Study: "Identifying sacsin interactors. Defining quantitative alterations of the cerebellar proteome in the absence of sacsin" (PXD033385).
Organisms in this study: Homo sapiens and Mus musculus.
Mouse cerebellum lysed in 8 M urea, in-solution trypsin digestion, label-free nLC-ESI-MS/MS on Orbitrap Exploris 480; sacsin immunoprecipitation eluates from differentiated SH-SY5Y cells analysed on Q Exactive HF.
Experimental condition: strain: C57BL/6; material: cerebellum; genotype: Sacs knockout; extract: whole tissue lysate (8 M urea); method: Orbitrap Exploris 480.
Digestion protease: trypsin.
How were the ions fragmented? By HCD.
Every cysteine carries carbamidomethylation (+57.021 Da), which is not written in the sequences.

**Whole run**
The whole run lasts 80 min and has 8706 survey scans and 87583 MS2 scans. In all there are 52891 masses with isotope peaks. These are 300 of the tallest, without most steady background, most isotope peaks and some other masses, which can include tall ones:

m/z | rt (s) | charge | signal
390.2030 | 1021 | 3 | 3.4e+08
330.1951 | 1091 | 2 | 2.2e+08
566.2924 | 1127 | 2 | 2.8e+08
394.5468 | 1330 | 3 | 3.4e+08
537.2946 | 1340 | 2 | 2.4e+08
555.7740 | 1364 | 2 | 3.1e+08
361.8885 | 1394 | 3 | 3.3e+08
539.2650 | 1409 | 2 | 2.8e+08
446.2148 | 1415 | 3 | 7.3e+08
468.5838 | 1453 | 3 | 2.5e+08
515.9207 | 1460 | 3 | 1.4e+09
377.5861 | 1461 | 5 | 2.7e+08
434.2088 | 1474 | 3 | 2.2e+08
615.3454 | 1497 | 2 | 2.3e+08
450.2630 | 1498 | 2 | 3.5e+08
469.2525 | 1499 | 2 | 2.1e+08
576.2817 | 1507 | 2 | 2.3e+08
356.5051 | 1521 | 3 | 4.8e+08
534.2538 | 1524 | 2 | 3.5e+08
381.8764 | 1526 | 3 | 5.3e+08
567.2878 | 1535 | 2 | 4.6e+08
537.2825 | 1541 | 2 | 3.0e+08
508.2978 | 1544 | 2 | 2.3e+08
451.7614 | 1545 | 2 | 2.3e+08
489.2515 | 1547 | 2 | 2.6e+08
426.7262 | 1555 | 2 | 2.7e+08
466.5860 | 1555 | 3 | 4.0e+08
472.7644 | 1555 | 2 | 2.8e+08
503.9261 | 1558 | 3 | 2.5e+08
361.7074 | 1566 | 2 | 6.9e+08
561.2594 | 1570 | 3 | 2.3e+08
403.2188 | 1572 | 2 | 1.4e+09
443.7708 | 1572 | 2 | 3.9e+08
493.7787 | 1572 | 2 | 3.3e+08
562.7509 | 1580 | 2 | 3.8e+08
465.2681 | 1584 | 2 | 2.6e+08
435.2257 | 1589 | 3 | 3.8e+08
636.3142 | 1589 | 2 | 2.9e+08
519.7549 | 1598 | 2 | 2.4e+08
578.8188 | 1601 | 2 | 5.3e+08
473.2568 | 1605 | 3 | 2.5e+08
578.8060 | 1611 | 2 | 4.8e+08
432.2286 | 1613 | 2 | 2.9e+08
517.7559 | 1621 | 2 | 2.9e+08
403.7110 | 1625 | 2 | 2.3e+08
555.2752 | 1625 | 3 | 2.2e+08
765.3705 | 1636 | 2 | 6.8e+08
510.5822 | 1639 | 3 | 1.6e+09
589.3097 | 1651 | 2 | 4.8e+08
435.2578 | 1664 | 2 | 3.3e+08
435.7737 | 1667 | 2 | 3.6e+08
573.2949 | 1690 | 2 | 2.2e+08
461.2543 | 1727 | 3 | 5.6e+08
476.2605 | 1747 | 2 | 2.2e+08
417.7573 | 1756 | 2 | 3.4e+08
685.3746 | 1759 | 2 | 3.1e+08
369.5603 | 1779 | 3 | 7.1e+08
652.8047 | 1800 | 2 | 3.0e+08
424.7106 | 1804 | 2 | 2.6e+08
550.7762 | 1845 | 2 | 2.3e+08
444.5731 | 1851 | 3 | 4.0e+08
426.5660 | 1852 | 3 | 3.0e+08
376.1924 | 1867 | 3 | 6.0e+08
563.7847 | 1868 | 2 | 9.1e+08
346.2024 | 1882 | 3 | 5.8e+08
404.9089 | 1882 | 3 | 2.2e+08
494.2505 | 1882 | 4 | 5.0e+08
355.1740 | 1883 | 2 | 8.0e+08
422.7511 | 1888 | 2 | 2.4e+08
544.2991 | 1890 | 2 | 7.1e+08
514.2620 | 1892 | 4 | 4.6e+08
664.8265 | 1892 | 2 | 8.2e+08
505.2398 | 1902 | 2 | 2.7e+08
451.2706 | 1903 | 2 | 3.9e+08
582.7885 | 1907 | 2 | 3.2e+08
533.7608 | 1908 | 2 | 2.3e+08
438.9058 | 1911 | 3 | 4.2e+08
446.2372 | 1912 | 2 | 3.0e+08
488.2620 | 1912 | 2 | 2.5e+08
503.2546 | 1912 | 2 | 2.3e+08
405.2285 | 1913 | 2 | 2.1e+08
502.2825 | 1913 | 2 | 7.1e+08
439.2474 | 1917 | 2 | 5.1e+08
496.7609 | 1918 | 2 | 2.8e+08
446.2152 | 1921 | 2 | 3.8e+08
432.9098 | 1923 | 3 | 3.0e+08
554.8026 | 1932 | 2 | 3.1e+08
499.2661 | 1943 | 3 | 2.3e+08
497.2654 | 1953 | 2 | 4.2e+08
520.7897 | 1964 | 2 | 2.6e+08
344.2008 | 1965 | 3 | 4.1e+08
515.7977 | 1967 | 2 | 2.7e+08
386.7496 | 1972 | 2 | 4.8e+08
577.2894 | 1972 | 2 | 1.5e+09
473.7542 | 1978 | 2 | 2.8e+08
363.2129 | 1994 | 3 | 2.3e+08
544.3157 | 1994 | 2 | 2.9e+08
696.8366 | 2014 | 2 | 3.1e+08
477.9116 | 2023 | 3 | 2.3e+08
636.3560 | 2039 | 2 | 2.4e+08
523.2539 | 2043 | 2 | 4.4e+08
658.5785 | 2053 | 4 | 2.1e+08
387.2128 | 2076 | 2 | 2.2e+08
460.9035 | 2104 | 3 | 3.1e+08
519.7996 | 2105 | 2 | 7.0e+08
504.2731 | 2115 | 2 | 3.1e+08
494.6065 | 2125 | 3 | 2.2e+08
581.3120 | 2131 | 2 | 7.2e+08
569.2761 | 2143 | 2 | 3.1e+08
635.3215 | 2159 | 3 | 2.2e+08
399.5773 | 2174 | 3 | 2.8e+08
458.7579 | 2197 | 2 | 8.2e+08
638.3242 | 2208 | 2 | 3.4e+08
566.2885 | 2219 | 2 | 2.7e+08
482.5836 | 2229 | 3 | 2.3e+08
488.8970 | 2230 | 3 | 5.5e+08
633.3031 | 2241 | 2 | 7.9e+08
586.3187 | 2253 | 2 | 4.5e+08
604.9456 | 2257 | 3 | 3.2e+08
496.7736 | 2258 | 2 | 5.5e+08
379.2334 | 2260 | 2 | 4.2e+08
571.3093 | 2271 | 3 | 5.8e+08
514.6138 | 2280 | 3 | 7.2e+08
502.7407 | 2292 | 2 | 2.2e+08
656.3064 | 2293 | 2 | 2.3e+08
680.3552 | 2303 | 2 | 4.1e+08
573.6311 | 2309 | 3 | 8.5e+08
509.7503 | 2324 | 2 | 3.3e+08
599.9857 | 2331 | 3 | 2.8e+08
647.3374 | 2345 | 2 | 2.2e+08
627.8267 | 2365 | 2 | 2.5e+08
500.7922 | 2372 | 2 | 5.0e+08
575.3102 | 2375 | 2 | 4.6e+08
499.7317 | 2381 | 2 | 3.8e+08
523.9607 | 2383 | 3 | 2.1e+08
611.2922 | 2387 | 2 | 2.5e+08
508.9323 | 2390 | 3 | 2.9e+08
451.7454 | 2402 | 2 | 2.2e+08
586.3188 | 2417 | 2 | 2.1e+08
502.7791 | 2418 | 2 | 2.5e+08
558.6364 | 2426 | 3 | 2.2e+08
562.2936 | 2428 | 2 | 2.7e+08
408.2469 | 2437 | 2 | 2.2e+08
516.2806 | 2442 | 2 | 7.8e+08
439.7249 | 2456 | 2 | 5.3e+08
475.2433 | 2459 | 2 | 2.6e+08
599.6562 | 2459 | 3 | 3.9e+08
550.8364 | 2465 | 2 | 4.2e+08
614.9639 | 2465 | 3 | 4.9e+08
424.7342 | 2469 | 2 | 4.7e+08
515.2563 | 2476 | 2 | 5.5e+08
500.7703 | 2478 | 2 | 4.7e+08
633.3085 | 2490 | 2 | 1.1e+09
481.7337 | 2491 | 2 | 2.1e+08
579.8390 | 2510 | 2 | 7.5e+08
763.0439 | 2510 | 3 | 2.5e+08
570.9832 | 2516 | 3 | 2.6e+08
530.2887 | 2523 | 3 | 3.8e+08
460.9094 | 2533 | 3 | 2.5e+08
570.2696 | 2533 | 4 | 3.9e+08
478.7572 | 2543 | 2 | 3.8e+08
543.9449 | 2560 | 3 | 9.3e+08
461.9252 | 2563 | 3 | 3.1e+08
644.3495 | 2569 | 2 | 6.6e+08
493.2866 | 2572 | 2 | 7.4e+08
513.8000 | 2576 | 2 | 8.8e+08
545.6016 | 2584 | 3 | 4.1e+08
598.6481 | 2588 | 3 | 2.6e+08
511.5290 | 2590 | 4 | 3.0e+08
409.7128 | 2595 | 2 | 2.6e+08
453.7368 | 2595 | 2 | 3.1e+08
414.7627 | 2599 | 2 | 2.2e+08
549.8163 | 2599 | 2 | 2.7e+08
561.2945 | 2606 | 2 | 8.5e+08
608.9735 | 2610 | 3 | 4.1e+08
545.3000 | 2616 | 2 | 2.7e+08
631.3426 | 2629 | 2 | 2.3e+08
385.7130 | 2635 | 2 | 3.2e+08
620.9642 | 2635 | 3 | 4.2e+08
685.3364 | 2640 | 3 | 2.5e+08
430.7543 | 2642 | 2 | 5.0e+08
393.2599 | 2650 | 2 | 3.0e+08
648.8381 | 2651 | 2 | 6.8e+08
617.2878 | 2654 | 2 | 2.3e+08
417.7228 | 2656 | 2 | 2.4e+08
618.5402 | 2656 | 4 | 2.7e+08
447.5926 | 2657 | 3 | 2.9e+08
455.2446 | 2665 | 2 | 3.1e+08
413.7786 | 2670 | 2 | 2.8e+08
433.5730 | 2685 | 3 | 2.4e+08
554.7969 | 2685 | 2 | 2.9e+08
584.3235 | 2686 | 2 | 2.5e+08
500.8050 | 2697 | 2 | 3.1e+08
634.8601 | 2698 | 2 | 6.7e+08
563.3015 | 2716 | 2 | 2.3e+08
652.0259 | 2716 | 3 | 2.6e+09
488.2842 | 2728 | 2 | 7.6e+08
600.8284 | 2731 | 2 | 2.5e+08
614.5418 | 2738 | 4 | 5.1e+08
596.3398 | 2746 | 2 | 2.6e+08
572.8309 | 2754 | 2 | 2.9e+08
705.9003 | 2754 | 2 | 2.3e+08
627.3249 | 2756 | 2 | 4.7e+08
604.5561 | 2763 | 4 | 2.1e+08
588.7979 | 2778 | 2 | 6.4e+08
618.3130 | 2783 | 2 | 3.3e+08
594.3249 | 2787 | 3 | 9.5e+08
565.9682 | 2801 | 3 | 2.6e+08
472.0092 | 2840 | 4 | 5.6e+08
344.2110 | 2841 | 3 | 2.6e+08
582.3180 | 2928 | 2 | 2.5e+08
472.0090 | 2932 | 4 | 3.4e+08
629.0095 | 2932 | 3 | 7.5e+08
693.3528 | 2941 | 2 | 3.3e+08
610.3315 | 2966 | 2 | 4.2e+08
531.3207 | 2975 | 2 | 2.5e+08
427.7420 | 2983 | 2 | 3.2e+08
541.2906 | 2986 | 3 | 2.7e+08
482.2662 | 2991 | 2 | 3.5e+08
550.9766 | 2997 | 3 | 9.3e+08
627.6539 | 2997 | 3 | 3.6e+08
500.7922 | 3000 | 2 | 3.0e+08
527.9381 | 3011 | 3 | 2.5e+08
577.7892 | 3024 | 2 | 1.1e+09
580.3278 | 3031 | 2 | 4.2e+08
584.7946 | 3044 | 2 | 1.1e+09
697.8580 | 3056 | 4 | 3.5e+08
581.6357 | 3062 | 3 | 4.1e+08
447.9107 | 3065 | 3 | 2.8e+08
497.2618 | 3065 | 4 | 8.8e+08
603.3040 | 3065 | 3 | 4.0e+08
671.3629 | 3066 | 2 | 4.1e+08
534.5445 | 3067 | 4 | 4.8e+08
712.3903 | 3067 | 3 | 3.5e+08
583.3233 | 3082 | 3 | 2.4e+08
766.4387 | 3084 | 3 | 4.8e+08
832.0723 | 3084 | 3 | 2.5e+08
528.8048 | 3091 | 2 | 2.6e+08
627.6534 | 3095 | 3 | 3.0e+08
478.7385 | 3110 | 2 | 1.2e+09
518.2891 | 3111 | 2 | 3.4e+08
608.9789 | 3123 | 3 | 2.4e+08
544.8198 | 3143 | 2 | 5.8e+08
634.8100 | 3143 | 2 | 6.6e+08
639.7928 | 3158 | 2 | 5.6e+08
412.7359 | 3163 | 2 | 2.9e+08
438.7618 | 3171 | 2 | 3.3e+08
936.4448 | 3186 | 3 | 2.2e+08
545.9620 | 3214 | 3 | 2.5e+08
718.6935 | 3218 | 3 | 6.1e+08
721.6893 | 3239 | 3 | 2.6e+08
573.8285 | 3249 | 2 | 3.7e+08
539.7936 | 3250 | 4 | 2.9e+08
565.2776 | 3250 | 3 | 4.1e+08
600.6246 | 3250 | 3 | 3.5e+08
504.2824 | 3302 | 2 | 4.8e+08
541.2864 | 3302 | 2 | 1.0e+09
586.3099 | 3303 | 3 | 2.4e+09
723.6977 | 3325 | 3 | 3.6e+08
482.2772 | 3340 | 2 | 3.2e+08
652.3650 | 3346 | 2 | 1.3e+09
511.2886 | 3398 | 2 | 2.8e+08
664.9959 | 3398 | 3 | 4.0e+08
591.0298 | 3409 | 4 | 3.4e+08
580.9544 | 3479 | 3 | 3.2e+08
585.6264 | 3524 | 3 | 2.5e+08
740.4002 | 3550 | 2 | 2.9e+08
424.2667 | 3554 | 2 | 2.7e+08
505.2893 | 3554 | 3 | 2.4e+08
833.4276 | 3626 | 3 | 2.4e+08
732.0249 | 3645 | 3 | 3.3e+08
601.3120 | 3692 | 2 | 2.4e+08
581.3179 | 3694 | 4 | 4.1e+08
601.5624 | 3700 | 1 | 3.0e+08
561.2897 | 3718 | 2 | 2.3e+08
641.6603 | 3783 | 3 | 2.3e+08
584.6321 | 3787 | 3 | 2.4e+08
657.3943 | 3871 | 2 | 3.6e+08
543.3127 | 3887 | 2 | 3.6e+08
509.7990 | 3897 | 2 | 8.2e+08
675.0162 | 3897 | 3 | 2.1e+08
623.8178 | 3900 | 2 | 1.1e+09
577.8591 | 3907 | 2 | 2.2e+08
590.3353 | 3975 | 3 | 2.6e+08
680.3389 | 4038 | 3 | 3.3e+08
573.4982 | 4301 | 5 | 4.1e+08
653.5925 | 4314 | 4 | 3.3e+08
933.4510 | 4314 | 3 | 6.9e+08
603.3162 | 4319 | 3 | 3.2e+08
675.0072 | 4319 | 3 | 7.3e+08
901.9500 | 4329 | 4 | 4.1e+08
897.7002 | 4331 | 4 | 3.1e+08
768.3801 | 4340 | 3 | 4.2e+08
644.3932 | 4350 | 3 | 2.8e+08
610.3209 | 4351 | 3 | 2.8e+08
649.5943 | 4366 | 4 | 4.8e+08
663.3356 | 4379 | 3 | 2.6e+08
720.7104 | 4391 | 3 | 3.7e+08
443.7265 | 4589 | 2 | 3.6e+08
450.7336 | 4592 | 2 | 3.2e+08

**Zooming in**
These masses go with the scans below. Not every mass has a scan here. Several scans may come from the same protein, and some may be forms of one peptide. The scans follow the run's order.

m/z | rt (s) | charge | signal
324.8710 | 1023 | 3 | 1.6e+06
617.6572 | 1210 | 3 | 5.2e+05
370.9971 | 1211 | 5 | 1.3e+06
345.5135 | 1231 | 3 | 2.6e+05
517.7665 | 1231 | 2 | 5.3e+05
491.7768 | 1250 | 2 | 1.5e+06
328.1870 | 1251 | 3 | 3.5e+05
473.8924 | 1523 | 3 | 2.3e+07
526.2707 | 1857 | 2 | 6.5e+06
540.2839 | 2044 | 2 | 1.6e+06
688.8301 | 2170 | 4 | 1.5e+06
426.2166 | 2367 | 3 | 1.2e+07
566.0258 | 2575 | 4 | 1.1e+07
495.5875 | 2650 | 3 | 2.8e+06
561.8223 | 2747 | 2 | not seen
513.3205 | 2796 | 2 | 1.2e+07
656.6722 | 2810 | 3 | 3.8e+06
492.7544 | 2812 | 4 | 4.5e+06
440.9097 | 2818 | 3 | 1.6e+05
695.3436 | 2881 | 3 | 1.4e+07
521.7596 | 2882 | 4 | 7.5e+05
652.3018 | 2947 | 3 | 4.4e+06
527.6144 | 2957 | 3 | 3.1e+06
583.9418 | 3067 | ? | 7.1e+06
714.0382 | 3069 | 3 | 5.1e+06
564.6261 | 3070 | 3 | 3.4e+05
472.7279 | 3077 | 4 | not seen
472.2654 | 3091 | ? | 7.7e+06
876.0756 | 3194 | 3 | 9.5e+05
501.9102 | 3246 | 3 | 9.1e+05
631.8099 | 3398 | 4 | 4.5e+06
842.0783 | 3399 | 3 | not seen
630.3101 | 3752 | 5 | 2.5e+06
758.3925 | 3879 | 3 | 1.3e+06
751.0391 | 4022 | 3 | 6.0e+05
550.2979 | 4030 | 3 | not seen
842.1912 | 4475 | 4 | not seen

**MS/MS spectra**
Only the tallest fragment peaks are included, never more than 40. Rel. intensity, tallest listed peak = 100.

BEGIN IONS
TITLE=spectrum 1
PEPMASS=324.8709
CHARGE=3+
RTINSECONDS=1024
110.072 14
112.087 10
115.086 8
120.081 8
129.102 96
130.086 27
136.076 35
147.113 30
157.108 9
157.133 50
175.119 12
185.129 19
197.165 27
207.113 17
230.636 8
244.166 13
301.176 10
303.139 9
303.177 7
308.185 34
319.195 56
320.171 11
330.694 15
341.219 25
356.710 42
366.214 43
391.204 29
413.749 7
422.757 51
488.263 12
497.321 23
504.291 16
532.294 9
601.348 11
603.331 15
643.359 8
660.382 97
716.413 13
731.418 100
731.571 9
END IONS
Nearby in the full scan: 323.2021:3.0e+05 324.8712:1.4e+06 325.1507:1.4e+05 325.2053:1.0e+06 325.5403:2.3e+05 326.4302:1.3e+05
Best match: KLAYRPPK (almost certain)
Peak assignments:
- Imm-R-17, 112.09
- y1-18, 129.10
- y1-17, 130.09
- Imm-Y, 136.08
- y1, 147.11
- internal LA-28, 157.13
- internal LA, 185.13
- y2, 244.17
- b5-17^2+, 308.19
- prec-17^3+, 319.20
- internal YR, 320.17
- y5^2+, 330.69
- y3, 341.22
- b6-17^2+, 356.71
- y6^2+, 366.21
- b7^2+, 413.75
- y7^2+, 422.76
- internal AYRP, 488.26
- y4, 497.32
- internal LAYR, 504.29
- y5-17, 643.36
- y5, 660.38
- y6, 731.42

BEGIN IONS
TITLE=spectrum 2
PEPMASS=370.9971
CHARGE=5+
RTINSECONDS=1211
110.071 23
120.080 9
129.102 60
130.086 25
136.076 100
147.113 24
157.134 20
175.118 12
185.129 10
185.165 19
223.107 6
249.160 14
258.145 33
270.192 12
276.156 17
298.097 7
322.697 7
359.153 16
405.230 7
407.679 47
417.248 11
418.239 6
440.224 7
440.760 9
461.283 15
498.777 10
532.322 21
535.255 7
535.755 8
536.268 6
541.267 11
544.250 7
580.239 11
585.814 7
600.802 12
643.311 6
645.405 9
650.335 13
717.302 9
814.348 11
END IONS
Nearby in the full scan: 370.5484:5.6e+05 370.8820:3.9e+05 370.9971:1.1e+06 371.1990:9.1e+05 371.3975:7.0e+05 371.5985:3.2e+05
Best match: VLQCHKPVHAEYLEK (highly likely)
Peak assignments:
- Imm-H, 110.07
- y1-18, 129.10
- y1-17, 130.09
- Imm-Y, 136.08
- y1, 147.11
- a2, 185.17
- y2-18, 258.15
- y2, 276.16
- internal CH, 298.10
- b10^2+, 585.81
- b11^2+, 650.34
Probably mixed in: ALIPHCSEGK [z=3] - b2 185.13, b5 532.32, y5 580.24, y6 717.30, y7 814.35

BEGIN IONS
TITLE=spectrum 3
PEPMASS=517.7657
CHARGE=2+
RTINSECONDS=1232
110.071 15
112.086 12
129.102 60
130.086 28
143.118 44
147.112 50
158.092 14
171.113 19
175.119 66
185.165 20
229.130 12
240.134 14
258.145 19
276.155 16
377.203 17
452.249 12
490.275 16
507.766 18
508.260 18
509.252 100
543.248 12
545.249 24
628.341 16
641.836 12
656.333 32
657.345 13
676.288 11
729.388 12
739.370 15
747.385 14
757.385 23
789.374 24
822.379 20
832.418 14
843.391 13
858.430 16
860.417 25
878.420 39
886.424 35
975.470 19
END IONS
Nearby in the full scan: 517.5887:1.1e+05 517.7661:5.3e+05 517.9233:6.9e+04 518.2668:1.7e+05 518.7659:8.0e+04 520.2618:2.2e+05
Best match: RMQEMIAR (almost certain)
Peak assignments:
- Imm-R-17, 112.09
- y1-17, 158.09
- y1, 175.12
- y2-17, 229.13
- y4, 490.28
- prec-17^2+, 509.25
- b4, 545.25
- b5, 676.29
- y6, 747.39
- b6, 789.37
- a7, 832.42
- b7-17, 843.39
- b7, 860.42
- y7, 878.42

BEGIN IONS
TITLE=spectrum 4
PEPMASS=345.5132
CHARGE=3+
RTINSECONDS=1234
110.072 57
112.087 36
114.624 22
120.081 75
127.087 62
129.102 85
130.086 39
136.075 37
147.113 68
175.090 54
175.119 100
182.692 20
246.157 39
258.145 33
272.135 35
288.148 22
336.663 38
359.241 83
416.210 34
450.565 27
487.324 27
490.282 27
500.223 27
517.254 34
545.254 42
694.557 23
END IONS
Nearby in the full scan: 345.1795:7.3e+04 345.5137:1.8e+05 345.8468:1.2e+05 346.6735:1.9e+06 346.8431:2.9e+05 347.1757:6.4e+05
Same neutral mass as scan 3, at another charge and at about the same time. The peaks in common include that scan's b4, y1 and y4.
Best match: RMQEMIAR (almost certain)
Peak assignments:
- Imm-R-17, 112.09
- y1, 175.12
- y2, 246.16
- b2, 288.15
- y3, 359.24
- b3, 416.21
- y4, 490.28
- a4, 517.25
- b4, 545.25

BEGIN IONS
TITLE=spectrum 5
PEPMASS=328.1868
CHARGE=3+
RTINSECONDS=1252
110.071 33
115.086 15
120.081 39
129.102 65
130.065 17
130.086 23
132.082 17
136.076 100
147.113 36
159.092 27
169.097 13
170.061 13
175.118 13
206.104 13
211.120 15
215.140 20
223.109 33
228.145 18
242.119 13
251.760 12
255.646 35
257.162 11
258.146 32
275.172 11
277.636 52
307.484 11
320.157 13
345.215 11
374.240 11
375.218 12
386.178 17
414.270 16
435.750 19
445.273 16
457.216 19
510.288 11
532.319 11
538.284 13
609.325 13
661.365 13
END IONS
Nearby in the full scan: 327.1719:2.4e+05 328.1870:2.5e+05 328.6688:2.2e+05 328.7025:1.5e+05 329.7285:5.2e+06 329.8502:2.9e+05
Best match: ARFYAVQK (almost certain)
Peak assignments:
- Imm-F, 120.08
- y1-18, 129.10
- y1-17, 130.09
- Imm-Y, 136.08
- y1, 147.11
- b2-17, 211.12
- b2, 228.15
- y2-18, 257.16
- y2-17, 258.15
- y2, 275.17
- y3, 374.24
- b3, 375.22
- y4, 445.27
- b4, 538.28
- b5, 609.33

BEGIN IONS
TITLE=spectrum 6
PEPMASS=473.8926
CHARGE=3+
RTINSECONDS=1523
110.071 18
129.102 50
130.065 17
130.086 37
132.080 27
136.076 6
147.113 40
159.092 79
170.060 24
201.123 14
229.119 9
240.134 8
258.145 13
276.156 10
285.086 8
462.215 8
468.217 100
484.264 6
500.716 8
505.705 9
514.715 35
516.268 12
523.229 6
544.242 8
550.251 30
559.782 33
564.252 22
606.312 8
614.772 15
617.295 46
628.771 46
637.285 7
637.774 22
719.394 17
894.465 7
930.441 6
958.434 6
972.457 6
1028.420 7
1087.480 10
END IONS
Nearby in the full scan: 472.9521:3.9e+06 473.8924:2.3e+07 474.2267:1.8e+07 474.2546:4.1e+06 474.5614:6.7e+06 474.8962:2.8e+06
Best match: WDSHFRESVEK (almost certain)
Peak assignments:
- Imm-H, 110.07
- y1-18, 129.10
- y2-17^2+, 130.07
- y1-17, 130.09
- y1, 147.11
- Imm-W, 159.09
- internal VE-28, 201.12
- internal VE, 229.12
- y2-18, 258.15
- y2, 276.16
- prec-17^3+, 468.22
- b8-17^2+, 514.72
- y8^2+, 516.27
- b8^2+, 523.23
- y9^2+, 559.78
- b9-17^2+, 564.25
- y10^2+, 617.30
- b10-17^2+, 628.77
- b10^2+, 637.29
- y7, 894.47
- b7, 958.43
- b8-17, 1028.42

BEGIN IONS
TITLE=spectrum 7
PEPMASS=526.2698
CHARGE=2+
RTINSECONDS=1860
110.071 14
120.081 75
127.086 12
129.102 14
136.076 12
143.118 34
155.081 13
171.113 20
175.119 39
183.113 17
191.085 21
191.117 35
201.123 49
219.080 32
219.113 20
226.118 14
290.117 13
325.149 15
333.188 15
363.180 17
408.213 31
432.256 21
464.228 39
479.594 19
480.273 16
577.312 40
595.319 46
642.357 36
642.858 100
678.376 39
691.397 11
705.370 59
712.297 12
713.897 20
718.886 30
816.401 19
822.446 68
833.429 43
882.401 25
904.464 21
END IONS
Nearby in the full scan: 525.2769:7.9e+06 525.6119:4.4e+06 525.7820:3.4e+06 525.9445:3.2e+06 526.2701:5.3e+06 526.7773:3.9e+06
Best match: FAQQITGMR (almost certain)
Peak assignments:
- Imm-F, 120.08
- y1, 175.12
- a2, 191.12
- b2, 219.11
- internal TGM, 290.12
- y3, 363.18
- y7-18^2+, 408.21
- y4, 464.23
- y5, 577.31
- y6, 705.37
- y7-17, 816.40
- y7, 833.43
- y8, 904.46

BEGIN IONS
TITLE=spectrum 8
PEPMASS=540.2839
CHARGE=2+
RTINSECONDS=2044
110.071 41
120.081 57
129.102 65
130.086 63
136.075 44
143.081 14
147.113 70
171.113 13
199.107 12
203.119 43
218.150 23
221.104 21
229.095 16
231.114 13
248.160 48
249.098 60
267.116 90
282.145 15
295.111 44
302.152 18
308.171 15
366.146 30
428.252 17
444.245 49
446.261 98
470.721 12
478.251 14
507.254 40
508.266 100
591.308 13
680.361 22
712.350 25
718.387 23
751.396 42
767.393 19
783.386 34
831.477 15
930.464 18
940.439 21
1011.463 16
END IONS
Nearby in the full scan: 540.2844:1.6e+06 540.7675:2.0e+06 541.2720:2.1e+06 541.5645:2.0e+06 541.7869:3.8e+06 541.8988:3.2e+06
Best match: [-17.0265]-QHINTWVAK (almost certain)
Peak assignments:
- Imm-H, 110.07
- y1-18, 129.10
- y1-17, 130.09
- y1, 147.11
- y2, 218.15
- a2, 221.10
- b2, 249.10
- y6, 718.39
- y7, 831.48

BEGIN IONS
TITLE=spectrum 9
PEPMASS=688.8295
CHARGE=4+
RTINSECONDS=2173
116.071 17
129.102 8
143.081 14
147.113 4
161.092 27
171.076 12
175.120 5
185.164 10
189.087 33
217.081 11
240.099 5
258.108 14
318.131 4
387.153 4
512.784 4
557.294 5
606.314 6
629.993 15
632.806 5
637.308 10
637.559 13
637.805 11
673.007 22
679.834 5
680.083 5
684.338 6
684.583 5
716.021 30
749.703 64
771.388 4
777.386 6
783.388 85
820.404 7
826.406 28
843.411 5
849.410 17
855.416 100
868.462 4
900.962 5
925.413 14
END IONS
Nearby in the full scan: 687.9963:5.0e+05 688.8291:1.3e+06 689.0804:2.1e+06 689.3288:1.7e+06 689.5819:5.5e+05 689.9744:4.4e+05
Best match: STSETTEEAFSSSVRERPPEEVAAR (almost certain)
Peak assignments:
- internal AA, 143.08
- a2, 161.09
- b2-18, 171.08
- y1, 175.12
- b2, 189.09
- internal SE, 217.08
- b3-18, 258.11
- internal TSE, 318.13
- b4-18, 387.15
- y9^2+, 512.78
- y15^3+, 557.29
- y16^3+, 606.31
- y17^3+, 629.99
- y18^3+, 673.01
- prec-18^4+, 684.34
- prec-17^4+, 684.58
- y19^3+, 716.02
- y20^3+, 749.70
- y7, 771.39
- y21^3+, 783.39
- y22^3+, 826.41
- y23^3+, 855.42
- y8, 868.46

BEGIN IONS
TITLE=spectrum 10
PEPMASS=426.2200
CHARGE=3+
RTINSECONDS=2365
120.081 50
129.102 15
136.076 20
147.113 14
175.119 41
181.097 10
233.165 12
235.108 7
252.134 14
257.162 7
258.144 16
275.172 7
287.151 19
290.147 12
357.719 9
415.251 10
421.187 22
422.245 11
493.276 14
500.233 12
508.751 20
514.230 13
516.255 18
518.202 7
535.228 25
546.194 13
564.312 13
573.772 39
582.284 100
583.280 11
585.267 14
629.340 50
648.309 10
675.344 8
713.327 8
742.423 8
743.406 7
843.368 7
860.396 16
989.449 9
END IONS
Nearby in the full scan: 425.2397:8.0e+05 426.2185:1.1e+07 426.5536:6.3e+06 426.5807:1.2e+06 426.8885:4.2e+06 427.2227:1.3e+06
Best match: LFRPDLNMDR (almost certain)
Peak assignments:
- Imm-F, 120.08
- y1, 175.12
- a2, 233.17
- y2, 290.15
- y3, 421.19
- y8-17^2+, 500.23
- y8^2+, 508.75
- internal FRPD, 516.26
- y4-17, 518.20
- y4, 535.23
- y9-17^2+, 573.77
- y9^2+, 582.28
- b5, 629.34
- y5, 648.31
- b6, 742.42
- y7-17, 843.37
- y7, 860.40

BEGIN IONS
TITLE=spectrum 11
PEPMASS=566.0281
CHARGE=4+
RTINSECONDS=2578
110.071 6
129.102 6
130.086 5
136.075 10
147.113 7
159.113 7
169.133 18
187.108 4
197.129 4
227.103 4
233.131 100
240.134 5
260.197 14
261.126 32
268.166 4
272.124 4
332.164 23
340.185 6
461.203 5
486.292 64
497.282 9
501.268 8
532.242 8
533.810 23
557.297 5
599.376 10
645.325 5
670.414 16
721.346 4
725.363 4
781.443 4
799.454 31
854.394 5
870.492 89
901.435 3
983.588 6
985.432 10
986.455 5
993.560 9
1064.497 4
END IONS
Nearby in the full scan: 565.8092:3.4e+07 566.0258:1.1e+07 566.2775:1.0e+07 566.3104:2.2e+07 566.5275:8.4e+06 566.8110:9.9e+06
Best match: VSALERESQYLMESHPEQK (highly likely)
Peak assignments:
- Imm-H, 110.07
- y1-18, 129.10
- y1-17, 130.09
- Imm-Y, 136.08
- y1, 147.11
- a2, 159.11
- b2, 187.11
- b3-18, 240.13
- y4, 501.27
- y18^3+, 721.35
- y6, 725.36
- y7, 854.39
- y8, 985.43
Probably mixed in: M[+15.9949]IAEAIPELK [z=2] - y2 260.20, b2 261.13, b3 332.16, y4 486.29, b5 532.24, y5 599.38, b6 645.33, y6 670.41, y7 799.45, y8 870.49

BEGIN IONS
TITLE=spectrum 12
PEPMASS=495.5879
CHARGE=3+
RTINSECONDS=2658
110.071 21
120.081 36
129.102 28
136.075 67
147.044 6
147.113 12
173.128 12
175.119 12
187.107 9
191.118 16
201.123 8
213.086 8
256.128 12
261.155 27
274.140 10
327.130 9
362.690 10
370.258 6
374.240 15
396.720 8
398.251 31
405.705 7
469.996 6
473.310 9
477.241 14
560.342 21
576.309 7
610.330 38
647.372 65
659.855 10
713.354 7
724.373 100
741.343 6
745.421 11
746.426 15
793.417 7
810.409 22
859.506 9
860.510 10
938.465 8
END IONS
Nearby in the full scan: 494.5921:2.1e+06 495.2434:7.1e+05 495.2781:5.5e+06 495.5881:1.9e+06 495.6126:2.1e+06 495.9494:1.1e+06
Best match: AFSIQGAPS[-18.0106]DSGPLR (less likely); else AFSIQGAPSDS[-18.0106]GPLR (less likely); else AFSIQGAPSD[-18.0106]SGPLR (less likely)
Peak assignments, assuming the first:
- Imm-F, 120.08
- y1, 175.12
- a2, 191.12
- y8^2+, 405.71
- y7, 713.35
- y8, 810.41
- y10, 938.47

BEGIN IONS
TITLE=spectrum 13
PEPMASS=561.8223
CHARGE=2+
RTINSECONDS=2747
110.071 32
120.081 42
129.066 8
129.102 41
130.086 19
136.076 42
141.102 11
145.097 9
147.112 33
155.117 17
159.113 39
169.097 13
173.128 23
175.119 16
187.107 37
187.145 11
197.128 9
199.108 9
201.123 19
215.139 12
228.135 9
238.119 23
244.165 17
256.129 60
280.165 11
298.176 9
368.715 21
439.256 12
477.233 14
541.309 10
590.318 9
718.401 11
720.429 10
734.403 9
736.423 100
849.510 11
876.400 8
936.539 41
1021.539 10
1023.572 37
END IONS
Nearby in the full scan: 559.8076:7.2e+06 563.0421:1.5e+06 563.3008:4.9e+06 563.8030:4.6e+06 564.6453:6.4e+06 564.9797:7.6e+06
Best match: VSSLP[+15.9949]TVYLK (about even)
Peak assignments:
- y1-18, 129.10
- y1-17, 130.09
- Imm-Y, 136.08
- y1, 147.11
- a2, 159.11
- b2-18, 169.10
- internal SL-28, 173.13
- b2, 187.11
- internal SL, 201.12
- b3-18, 256.13
- y6^2+, 368.72
- internal P[+15.9949]TVY, 477.23
- internal P[+15.9949]TVYL, 590.32
- y6, 736.42
- y7, 849.51
- y8, 936.54
- y9, 1023.57

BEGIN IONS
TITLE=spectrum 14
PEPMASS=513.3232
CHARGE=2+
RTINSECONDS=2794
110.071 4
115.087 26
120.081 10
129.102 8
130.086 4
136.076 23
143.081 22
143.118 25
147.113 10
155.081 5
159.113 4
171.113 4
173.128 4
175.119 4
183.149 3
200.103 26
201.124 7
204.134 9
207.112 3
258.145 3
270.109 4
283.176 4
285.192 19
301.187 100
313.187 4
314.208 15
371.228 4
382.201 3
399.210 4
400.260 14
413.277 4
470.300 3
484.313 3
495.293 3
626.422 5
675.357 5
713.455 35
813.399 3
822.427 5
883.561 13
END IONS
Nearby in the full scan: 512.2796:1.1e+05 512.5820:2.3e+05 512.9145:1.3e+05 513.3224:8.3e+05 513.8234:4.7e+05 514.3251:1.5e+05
Best match: AAGISLIVPGK (almost certain)
Peak assignments:
- a2, 115.09
- y1-18, 129.10
- y1-17, 130.09
- b2, 143.08
- internal GI-28, 143.12
- y1, 147.11
- internal PG, 155.08
- internal GI, 171.11
- internal IS-28, 173.13
- b3, 200.10
- internal IS, 201.12
- y2, 204.13
- internal GIS, 258.15
- y3-18, 283.18
- a4, 285.19
- y3, 301.19
- b4, 313.19
- internal ISL, 314.21
- internal GISL, 371.23
- internal SLIV, 413.28
- b6-18, 495.29
- y6, 626.42
- y7, 713.46
- y9, 883.56

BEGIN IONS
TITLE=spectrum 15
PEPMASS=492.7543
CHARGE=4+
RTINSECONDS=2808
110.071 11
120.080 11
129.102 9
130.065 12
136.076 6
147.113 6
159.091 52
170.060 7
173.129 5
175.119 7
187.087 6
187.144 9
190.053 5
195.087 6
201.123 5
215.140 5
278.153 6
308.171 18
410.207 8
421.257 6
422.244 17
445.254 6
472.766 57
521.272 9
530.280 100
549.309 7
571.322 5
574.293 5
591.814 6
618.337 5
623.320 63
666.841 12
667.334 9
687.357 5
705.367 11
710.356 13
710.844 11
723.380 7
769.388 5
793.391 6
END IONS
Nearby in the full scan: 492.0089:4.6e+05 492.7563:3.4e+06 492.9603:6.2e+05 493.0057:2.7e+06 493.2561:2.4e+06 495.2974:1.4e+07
Best match: LGHLQSSWDTLREAAAGR (almost certain)
Peak assignments:
- Imm-H, 110.07
- Imm-W, 159.09
- y1, 175.12
- internal TL-28, 187.14
- internal GH, 195.09
- internal TL, 215.14
- b3, 308.17
- b4, 421.26
- y8^2+, 422.24
- y5, 445.25
- y9^2+, 472.77
- y10-18^2+, 521.27
- y10^2+, 530.28
- b5, 549.31
- y6, 574.29
- b6-18, 618.34
- y11^2+, 623.32
- y12^2+, 666.84
- b7-18, 705.37
- y13^2+, 710.36
- b7, 723.38

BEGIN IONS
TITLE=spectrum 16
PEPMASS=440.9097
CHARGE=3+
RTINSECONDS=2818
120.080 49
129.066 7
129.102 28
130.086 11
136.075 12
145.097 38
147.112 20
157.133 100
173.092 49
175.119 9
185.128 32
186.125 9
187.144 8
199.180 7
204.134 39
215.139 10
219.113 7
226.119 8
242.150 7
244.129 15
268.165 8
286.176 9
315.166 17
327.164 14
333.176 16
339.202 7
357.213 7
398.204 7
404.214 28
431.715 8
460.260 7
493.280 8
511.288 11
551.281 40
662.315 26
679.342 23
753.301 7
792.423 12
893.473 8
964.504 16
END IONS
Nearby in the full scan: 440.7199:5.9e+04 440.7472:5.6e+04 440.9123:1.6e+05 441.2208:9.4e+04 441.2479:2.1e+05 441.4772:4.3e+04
Best match: AITAATLQFAEGK (almost certain)
Peak assignments:
- Imm-F, 120.08
- y1-18, 129.10
- y1-17, 130.09
- internal TA-28, 145.10
- y1, 147.11
- a2, 157.13
- internal TA, 173.09
- b2, 185.13
- y2-18, 186.13
- internal IT-28, 187.14
- y2, 204.13
- internal IT, 215.14
- internal FA, 219.11
- internal TAA-18, 226.12
- internal LQ, 242.15
- internal TAA, 244.13
- b3-18, 268.17
- b3, 286.18
- y3-18, 315.17
- y3, 333.18
- b4-18, 339.20
- b4, 357.21
- y4, 404.21
- b6-18, 511.29
- y5, 551.28
- y6-17, 662.32
- y6, 679.34
- y7, 792.42
- y8, 893.47
- y9, 964.50

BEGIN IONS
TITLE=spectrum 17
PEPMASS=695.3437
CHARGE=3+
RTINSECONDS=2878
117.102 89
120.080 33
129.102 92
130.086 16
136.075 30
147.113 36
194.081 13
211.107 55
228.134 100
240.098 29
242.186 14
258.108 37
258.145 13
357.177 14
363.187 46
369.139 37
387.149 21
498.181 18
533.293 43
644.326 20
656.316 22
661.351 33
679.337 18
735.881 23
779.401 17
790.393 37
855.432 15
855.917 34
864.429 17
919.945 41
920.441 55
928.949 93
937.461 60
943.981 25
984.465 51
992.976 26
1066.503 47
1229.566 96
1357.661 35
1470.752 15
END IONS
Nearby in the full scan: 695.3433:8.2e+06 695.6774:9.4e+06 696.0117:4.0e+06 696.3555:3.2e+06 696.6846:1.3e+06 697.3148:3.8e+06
Best match: VQEQELKYEFEQGLSEK (almost certain)
Peak assignments:
- Imm-F, 120.08
- y1-18, 129.10
- y1-17, 130.09
- Imm-Y, 136.08
- y1, 147.11
- b2-17, 211.11
- b2, 228.13
- internal QE-18, 240.10
- internal LK, 242.19
- internal QE, 258.11
- y2-18, 258.15
- b3, 357.18
- y3, 363.19
- internal EQE-18, 369.14
- internal EQE, 387.15
- y5, 533.29
- y6-17, 644.33
- y6, 661.35
- y11^2+, 679.34
- y12^2+, 735.88
- y7, 790.39
- y14-17^2+, 855.92
- y14^2+, 864.43
- y15-18^2+, 919.95
- y8-17, 920.44
- y15^2+, 928.95
- y8, 937.46
- y16-17^2+, 984.47
- y16^2+, 992.98
- y9, 1066.50
- y10, 1229.57
- y11, 1357.66
- y12, 1470.75

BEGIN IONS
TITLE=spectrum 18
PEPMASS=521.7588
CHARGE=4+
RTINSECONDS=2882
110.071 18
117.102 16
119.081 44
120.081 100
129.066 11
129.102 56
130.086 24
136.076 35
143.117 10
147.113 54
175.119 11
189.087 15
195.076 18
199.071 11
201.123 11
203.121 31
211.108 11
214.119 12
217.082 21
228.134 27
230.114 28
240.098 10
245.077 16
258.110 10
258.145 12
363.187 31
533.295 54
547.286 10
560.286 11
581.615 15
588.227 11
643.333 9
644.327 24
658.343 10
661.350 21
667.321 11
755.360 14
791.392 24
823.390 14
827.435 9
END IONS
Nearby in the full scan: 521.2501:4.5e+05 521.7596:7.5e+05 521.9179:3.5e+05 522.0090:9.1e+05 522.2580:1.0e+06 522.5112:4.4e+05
Same neutral mass as scan 17, at another charge and at about the same time. The peaks in common include scan 17's b2, y1, y3, y5 and y6.
Best match: VQEQELKYEFEQGLSEK (highly likely)
Peak assignments:
- Imm-F, 120.08
- y1-18, 129.10
- y1-17, 130.09
- Imm-Y, 136.08
- y1, 147.11
- internal SE-28, 189.09
- internal SE-18, 199.07
- internal LS, 201.12
- b2-17, 211.11
- internal SE, 217.08
- b2, 228.13
- internal QE-28, 230.11
- internal QE-18, 240.10
- internal QE, 258.11
- y2-18, 258.15
- y3, 363.19
- y5, 533.30
- y6-18, 643.33
- y6-17, 644.33
- y6, 661.35
- y13-18^2+, 791.39

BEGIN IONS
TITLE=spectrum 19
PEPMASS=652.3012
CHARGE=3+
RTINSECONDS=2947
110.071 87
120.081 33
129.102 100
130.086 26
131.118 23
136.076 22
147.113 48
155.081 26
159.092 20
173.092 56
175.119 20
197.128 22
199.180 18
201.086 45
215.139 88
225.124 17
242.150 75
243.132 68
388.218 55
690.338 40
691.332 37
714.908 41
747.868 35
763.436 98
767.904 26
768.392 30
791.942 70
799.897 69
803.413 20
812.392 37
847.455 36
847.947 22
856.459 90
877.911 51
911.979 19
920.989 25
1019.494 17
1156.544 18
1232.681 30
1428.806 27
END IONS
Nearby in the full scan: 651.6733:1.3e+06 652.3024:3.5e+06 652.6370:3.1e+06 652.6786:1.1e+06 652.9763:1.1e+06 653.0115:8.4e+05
Best match: AEMEIGRYHWMYPGSK (highly likely)
Peak assignments:
- Imm-H, 110.07
- y1-18, 129.10
- y1-17, 130.09
- Imm-Y, 136.08
- y1, 147.11
- Imm-W, 159.09
- a2, 173.09
- b2, 201.09
- y4, 388.22
- y11^2+, 691.33
- y12^2+, 747.87
- y13^2+, 812.39
- y14^2+, 877.91

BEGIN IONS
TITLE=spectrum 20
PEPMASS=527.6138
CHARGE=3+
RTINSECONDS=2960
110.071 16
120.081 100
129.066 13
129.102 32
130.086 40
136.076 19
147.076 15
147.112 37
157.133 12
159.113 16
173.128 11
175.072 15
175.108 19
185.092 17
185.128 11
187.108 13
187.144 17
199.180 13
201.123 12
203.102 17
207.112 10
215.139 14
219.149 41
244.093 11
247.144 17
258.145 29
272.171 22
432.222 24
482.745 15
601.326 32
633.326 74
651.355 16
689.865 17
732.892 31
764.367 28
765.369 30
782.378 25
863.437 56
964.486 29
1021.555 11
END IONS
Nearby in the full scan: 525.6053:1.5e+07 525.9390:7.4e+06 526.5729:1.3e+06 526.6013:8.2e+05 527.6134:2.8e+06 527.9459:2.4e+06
Best match: TTLPM[+15.9949]FDKEELLK (about even)
Peak assignments:
- Imm-F, 120.08
- y1-18, 129.10
- y1-17, 130.09
- y1, 147.11
- a2, 175.11
- b2-18, 185.09
- y3^2+, 187.14
- b2, 203.10
- y10-64^2+, 601.33
- y10^2+, 633.33
- y11^2+, 689.87
- y8, 1021.56

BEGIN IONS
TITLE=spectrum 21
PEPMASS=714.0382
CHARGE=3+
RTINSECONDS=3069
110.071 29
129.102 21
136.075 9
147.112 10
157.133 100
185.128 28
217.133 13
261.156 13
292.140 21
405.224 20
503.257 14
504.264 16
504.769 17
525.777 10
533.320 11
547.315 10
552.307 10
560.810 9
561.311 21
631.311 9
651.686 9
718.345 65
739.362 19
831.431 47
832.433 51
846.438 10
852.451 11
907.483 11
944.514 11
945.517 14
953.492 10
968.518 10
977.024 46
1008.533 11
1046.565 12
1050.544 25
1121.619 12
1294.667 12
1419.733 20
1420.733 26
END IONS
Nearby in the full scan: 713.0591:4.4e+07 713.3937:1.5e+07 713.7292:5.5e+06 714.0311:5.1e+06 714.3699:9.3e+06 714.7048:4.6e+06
Best match: ALM[+15.9949]TVGKEPFPTIYVDSQK (highly likely)
Peak assignments:
- y1-18, 129.10
- Imm-Y, 136.08
- y1, 147.11
- a2, 157.13
- b2, 185.13
- y9^2+, 525.78
- y6, 739.36
- b15^2+, 832.43
- b8, 846.44
- y7, 852.45
- y8, 953.49
- y9, 1050.54
- y11, 1294.67

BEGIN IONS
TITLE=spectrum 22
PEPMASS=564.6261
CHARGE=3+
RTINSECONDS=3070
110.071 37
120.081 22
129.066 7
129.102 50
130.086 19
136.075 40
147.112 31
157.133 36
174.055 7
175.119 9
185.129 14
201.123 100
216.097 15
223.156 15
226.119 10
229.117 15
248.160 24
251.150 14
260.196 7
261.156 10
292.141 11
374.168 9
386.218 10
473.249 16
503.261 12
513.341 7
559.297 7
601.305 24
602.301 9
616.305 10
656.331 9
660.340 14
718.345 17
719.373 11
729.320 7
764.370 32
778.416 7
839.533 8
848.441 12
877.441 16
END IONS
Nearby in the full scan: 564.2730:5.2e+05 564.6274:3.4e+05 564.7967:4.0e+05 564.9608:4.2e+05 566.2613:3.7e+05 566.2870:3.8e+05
Best match: SSQALLSQLYQSPNR (almost certain)
Peak assignments:
- Imm-Y, 136.08
- y1, 175.12
- b4, 374.17
- y3, 386.22
- y4, 473.25
- y8^2+, 503.26
- y5, 601.31
- y6, 764.37

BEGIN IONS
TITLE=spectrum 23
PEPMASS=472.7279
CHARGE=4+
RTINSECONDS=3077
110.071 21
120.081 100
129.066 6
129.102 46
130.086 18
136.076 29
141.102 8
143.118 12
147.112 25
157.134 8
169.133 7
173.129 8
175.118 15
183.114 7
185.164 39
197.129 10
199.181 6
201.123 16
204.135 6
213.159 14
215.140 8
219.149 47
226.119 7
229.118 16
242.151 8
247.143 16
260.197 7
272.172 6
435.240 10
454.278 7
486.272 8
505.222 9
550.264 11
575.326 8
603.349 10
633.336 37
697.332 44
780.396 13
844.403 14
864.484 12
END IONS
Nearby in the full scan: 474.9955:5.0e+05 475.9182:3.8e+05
Best match: KFEDFLVSM[+15.9949]ENNRDK (about even)
Peak assignments:
- Imm-F, 120.08
- y1-18, 129.10
- y1-17, 130.09
- y1, 147.11
- y8^2+, 505.22
- b6, 780.40

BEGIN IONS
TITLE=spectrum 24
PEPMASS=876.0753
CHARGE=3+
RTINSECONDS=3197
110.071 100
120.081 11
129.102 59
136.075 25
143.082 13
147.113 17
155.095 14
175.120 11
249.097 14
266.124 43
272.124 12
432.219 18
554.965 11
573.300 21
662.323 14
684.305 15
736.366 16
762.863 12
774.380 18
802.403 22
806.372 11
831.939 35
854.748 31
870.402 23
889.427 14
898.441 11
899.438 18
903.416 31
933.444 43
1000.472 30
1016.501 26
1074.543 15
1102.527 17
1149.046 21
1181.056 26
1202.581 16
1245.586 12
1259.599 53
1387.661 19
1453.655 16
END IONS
Best match: HQAFM[+15.9949]AELASHQGWLENIDAEGR (almost certain)
Peak assignments:
- Imm-H, 110.07
- Imm-F, 120.08
- y1, 175.12
- b2-17, 249.10
- b2, 266.12
- y4, 432.22
- b12^2+, 684.31
- y13^2+, 762.86
- y7, 774.38
- y14^2+, 806.37
- prec-64^3+, 854.75
- prec-17^3+, 870.40
- y16-18^2+, 889.43
- y16^2+, 898.44
- y8, 903.42
- y9, 1016.50
- y21-64^2+, 1149.05
- y21^2+, 1181.06
- y10, 1202.58
- y11, 1259.60
- y12, 1387.66

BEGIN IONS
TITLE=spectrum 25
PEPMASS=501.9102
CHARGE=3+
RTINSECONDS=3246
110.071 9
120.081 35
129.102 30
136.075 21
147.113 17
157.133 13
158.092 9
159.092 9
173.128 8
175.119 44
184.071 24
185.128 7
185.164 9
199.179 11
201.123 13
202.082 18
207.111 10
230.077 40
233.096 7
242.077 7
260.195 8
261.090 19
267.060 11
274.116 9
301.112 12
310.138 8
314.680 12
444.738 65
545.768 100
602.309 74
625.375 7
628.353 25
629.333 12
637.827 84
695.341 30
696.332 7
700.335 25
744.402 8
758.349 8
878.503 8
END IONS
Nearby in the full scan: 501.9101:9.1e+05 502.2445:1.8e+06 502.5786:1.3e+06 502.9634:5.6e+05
Best match: NDALSDLERWER (almost certain)
Peak assignments:
- internal AL-28, 157.13
- y1-17, 158.09
- Imm-W, 159.09
- internal LS-28, 173.13
- y1, 175.12
- internal AL, 185.13
- internal LS, 201.12
- a2, 202.08
- b2, 230.08
- b3, 301.11
- y6^2+, 444.74
- y8^2+, 545.77
- y9^2+, 602.31
- y10^2+, 637.83
- y11^2+, 695.34

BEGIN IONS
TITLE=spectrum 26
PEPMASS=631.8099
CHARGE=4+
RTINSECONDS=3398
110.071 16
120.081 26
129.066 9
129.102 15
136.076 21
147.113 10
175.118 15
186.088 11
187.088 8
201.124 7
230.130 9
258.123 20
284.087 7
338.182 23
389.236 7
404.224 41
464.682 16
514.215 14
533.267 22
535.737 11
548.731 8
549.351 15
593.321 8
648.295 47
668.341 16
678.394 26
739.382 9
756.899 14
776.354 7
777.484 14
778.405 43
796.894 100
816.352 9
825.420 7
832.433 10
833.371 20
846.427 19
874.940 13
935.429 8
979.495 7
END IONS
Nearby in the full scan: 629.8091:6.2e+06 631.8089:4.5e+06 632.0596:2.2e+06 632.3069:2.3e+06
Best match: AWLQDAHRLLSGEDVGQDEGATR (highly likely)
Peak assignments:
- Imm-H, 110.07
- internal GA, 129.07
- y1, 175.12
- internal GQ, 186.09
- internal LS, 201.12
- a2, 230.13
- b2, 258.12
- y4, 404.22
- y5, 533.27
- y6, 648.30
- b13^2+, 739.38
- y7, 776.35
- b14^2+, 796.89
- y8-17, 816.35
- y8, 833.37
- b15^2+, 846.43
- b16^2+, 874.94

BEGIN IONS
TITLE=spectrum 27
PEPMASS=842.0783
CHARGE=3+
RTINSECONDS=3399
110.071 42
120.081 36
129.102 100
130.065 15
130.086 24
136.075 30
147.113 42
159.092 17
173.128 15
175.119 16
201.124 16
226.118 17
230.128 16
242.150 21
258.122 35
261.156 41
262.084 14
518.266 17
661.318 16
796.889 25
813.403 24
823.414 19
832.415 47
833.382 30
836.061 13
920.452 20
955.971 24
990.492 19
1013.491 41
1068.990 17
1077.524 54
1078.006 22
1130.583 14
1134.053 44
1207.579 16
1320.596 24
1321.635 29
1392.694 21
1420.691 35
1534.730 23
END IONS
Same neutral mass as scan 26, in a different charge state and at about the same time. The peaks in common include scan 26's b2, b14^2+, y1 and y8.
Best match: AWLQDAHRLLSGEDVGQDEGATR (highly likely)
Peak assignments:
- Imm-H, 110.07
- Imm-W, 159.09
- y1, 175.12
- a2, 230.13
- b2, 258.12
- b14^2+, 796.89
- y8, 833.38
- prec-18^3+, 836.06
- y17^2+, 920.45
- y18^2+, 955.97
- y19^2+, 1013.49
- y20-17^2+, 1068.99
- y20^2+, 1077.52
- y21^2+, 1134.05

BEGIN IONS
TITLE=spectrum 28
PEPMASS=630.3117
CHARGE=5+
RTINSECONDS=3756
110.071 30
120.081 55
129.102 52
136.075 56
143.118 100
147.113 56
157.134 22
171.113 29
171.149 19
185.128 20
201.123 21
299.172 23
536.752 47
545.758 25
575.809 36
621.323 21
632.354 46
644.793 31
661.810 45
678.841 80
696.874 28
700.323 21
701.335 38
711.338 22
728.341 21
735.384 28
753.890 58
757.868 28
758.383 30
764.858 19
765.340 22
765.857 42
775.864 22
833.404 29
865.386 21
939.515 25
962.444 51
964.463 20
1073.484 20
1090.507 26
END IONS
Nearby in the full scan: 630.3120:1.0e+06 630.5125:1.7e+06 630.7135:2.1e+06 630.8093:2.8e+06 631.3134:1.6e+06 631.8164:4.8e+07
Best match: LRTM[+15.9949]LITHMQDLQEVTQDLHYENFR (about even); else LRTMLITHM[+15.9949]QDLQEVTQDLHYENFR (about even)
Peak assignments, assuming the first:
- Imm-H, 110.07
- Imm-F, 120.08
- Imm-Y, 136.08
- b10^2+, 621.32
- y10^2+, 661.81
- b11^2+, 678.84
- y11^2+, 711.34
- y5, 728.34
- b12^2+, 735.38
- y12^2+, 775.86
- y6, 865.39

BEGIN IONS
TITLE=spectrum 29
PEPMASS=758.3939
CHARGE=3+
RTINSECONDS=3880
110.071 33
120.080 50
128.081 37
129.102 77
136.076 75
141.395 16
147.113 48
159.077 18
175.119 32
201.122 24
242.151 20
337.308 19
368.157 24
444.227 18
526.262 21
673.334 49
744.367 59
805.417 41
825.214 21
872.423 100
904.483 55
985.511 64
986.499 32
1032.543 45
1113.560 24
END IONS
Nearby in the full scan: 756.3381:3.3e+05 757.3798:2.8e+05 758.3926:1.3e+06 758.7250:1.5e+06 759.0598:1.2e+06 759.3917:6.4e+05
Best match: KFANSLSGVQQQLQAFSTYR (almost certain)
Peak assignments:
- Imm-F, 120.08
- Imm-Y, 136.08
- y1, 175.12
- internal SL, 201.12
- internal QL, 242.15
- b4-17, 444.23
- y4, 526.26
- y5, 673.33
- y6, 744.37
- b8, 805.42
- y7, 872.42
- b9, 904.48
- y8, 985.51
- b10, 1032.54
- y9, 1113.56

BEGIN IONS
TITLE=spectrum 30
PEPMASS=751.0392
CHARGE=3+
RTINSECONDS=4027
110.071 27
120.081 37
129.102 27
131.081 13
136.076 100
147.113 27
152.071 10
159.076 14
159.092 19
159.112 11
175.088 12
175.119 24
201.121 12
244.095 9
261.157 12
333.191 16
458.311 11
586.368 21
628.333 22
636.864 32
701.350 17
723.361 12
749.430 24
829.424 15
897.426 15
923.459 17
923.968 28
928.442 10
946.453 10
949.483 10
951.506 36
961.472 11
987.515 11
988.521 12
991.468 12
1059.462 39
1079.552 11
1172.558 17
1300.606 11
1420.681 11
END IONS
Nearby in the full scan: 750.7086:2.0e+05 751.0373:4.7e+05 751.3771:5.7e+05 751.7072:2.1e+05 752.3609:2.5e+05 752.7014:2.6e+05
Best match: SREQTVQDDLQW[+15.9949]YQALVR (highly likely)
Peak assignments:
- Imm-Y, 136.08
- Imm-W, 159.09
- y1, 175.12
- internal TV, 201.12
- internal QD, 244.10
- y4, 458.31
- y5, 586.37
- b6, 701.35
- y6, 749.43
- b7, 829.42
- b14^2+, 897.43
- y7, 951.51
- b9, 1059.46
- y8, 1079.55
- b10, 1172.56
- b11, 1300.61

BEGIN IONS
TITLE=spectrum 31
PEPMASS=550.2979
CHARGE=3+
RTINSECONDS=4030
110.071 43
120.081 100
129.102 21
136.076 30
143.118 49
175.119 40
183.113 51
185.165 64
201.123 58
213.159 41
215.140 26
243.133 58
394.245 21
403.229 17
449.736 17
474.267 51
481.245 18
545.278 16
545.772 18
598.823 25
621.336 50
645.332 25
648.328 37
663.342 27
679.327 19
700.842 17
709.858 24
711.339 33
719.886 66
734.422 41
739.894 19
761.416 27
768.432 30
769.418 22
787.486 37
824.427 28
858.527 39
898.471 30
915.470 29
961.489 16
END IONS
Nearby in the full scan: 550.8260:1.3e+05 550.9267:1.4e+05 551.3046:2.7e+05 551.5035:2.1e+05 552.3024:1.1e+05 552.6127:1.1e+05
Best match: GIQRLEAM[+15.9949]LFALDR (almost certain)
Peak assignments:
- Imm-F, 120.08
- a2, 143.12
- y1, 175.12
- y3, 403.23
- y4, 474.27
- y5, 621.34
- y6, 734.42
- y12^2+, 739.89
- b7, 768.43
- b8, 915.47

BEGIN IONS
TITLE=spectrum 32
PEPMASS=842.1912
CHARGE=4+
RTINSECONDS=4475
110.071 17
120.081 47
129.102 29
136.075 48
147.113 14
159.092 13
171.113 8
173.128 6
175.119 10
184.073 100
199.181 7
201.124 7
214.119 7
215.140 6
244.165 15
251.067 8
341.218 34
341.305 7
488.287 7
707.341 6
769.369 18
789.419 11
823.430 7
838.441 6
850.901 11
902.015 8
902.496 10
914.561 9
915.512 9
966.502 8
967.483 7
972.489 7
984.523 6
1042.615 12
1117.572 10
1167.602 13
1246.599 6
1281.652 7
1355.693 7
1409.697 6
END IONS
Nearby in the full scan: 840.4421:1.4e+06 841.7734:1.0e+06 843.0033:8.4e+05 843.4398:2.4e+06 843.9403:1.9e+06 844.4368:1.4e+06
Best match: VAM[+15.9949]IDETRNSLYQYFLSYLQSLLLFPPK (highly likely)
Peak assignments:
- Imm-F, 120.08
- y1-18, 129.10
- Imm-Y, 136.08
- y1, 147.11
- b2, 171.11
- internal SL-28, 173.13
- internal SL, 201.12
- y2, 244.17
- y3, 341.22
- y4, 488.29
- b13^2+, 769.37
- b14^2+, 850.90
- y8, 914.56
- b11, 1246.60

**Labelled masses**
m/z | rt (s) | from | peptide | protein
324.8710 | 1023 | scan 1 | KLAYRPPK | Cyc1
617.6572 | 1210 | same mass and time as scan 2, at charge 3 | VLQCHKPVHAEYLEK | Nudt10 (or a close relative)
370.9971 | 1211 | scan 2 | VLQCHKPVHAEYLEK | Nudt10 (or a close relative)
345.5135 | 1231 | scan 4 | RMQEMIAR | Septin2
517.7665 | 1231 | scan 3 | RMQEMIAR | Septin2
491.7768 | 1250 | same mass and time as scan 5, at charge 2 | ARFYAVQK | Immt
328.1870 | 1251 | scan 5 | ARFYAVQK | Immt
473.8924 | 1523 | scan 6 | WDSHFRESVEK | Immt
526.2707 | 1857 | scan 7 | FAQQITGMR | Rab12
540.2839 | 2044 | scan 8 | [-17.0265]-QHINTWVAK | Serpinb6
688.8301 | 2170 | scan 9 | STSETTEEAFSSSVRERPPEEVAAR | Immt
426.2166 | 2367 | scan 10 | LFRPDLNMDR | Bcat1
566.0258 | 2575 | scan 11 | VSALERESQYLMESHPEQK | Sptb
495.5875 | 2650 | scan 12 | AFSIQGAPS[-18.0106]DSGPLR (only a guess) | Amph, if the peptide is right
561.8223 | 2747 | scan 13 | VSSLP[+15.9949]TVYLK (only a guess) | Ctsd, if the peptide is right
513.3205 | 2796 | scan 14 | AAGISLIVPGK | Rap1gap
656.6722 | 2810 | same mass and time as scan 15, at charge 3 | LGHLQSSWDTLREAAAGR | Sptb
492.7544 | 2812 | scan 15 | LGHLQSSWDTLREAAAGR | Sptb
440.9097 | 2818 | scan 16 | AITAATLQFAEGK | Sptb
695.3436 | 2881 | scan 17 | VQEQELKYEFEQGLSEK | Immt
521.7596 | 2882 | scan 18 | VQEQELKYEFEQGLSEK | Immt
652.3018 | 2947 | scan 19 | AEMEIGRYHWMYPGSK | Gpm6b
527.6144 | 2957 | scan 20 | TTLPM[+15.9949]FDKEELLK (only a guess) | Bcat1, if the peptide is right
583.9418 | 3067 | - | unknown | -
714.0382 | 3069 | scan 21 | ALM[+15.9949]TVGKEPFPTIYVDSQK | Nars1
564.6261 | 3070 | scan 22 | SSQALLSQLYQSPNR | Elavl4
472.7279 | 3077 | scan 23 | KFEDFLVSM[+15.9949]ENNRDK (uncertain) | Sptb, if the peptide is right
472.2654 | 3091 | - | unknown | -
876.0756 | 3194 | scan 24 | HQAFM[+15.9949]AELASHQGWLENIDAEGR | Sptb
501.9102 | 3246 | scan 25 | NDALSDLERWER | Agap1
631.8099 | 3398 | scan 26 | AWLQDAHRLLSGEDVGQDEGATR | Sptb
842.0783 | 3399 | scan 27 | AWLQDAHRLLSGEDVGQDEGATR | Sptb
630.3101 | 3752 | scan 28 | LRTM[+15.9949]LITHMQDLQEVTQDLHYENFR (site uncertain) | Septin2
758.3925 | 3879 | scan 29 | KFANSLSGVQQQLQAFSTYR | Sptb
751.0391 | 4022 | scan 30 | SREQTVQDDLQW[+15.9949]YQALVR | Gpr158
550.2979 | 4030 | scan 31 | GIQRLEAM[+15.9949]LFALDR | Grm2
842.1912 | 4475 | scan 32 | VAM[+15.9949]IDETRNSLYQYFLSYLQSLLLFPPK | Immt

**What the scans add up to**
- Scans 3, 4 and 28: 2 peptides of Septin-2 (Septin2, P42208). These scans cover residues 276-300 and 331-338 of its 361 residues.
- Scans 5, 6, 9, 17, 18 and 32: 5 peptides of MICOS complex subunit Mic60 (Immt, Q8CAQ8). These scans cover residues 67-77, 180-204, 499-515, 632-639 and 644-671 of its 757 residues.
- Scans 11, 15, 16, 24, 26, 27 and 29: 6 peptides of Spectrin beta chain, erythrocytic (Sptb, P15508). These scans cover residues 329-348, 578-590, 749-771, 1003-1021, 1307-1329 and 1551-1568 of its 2128 residues. Scan 23 may belong here too.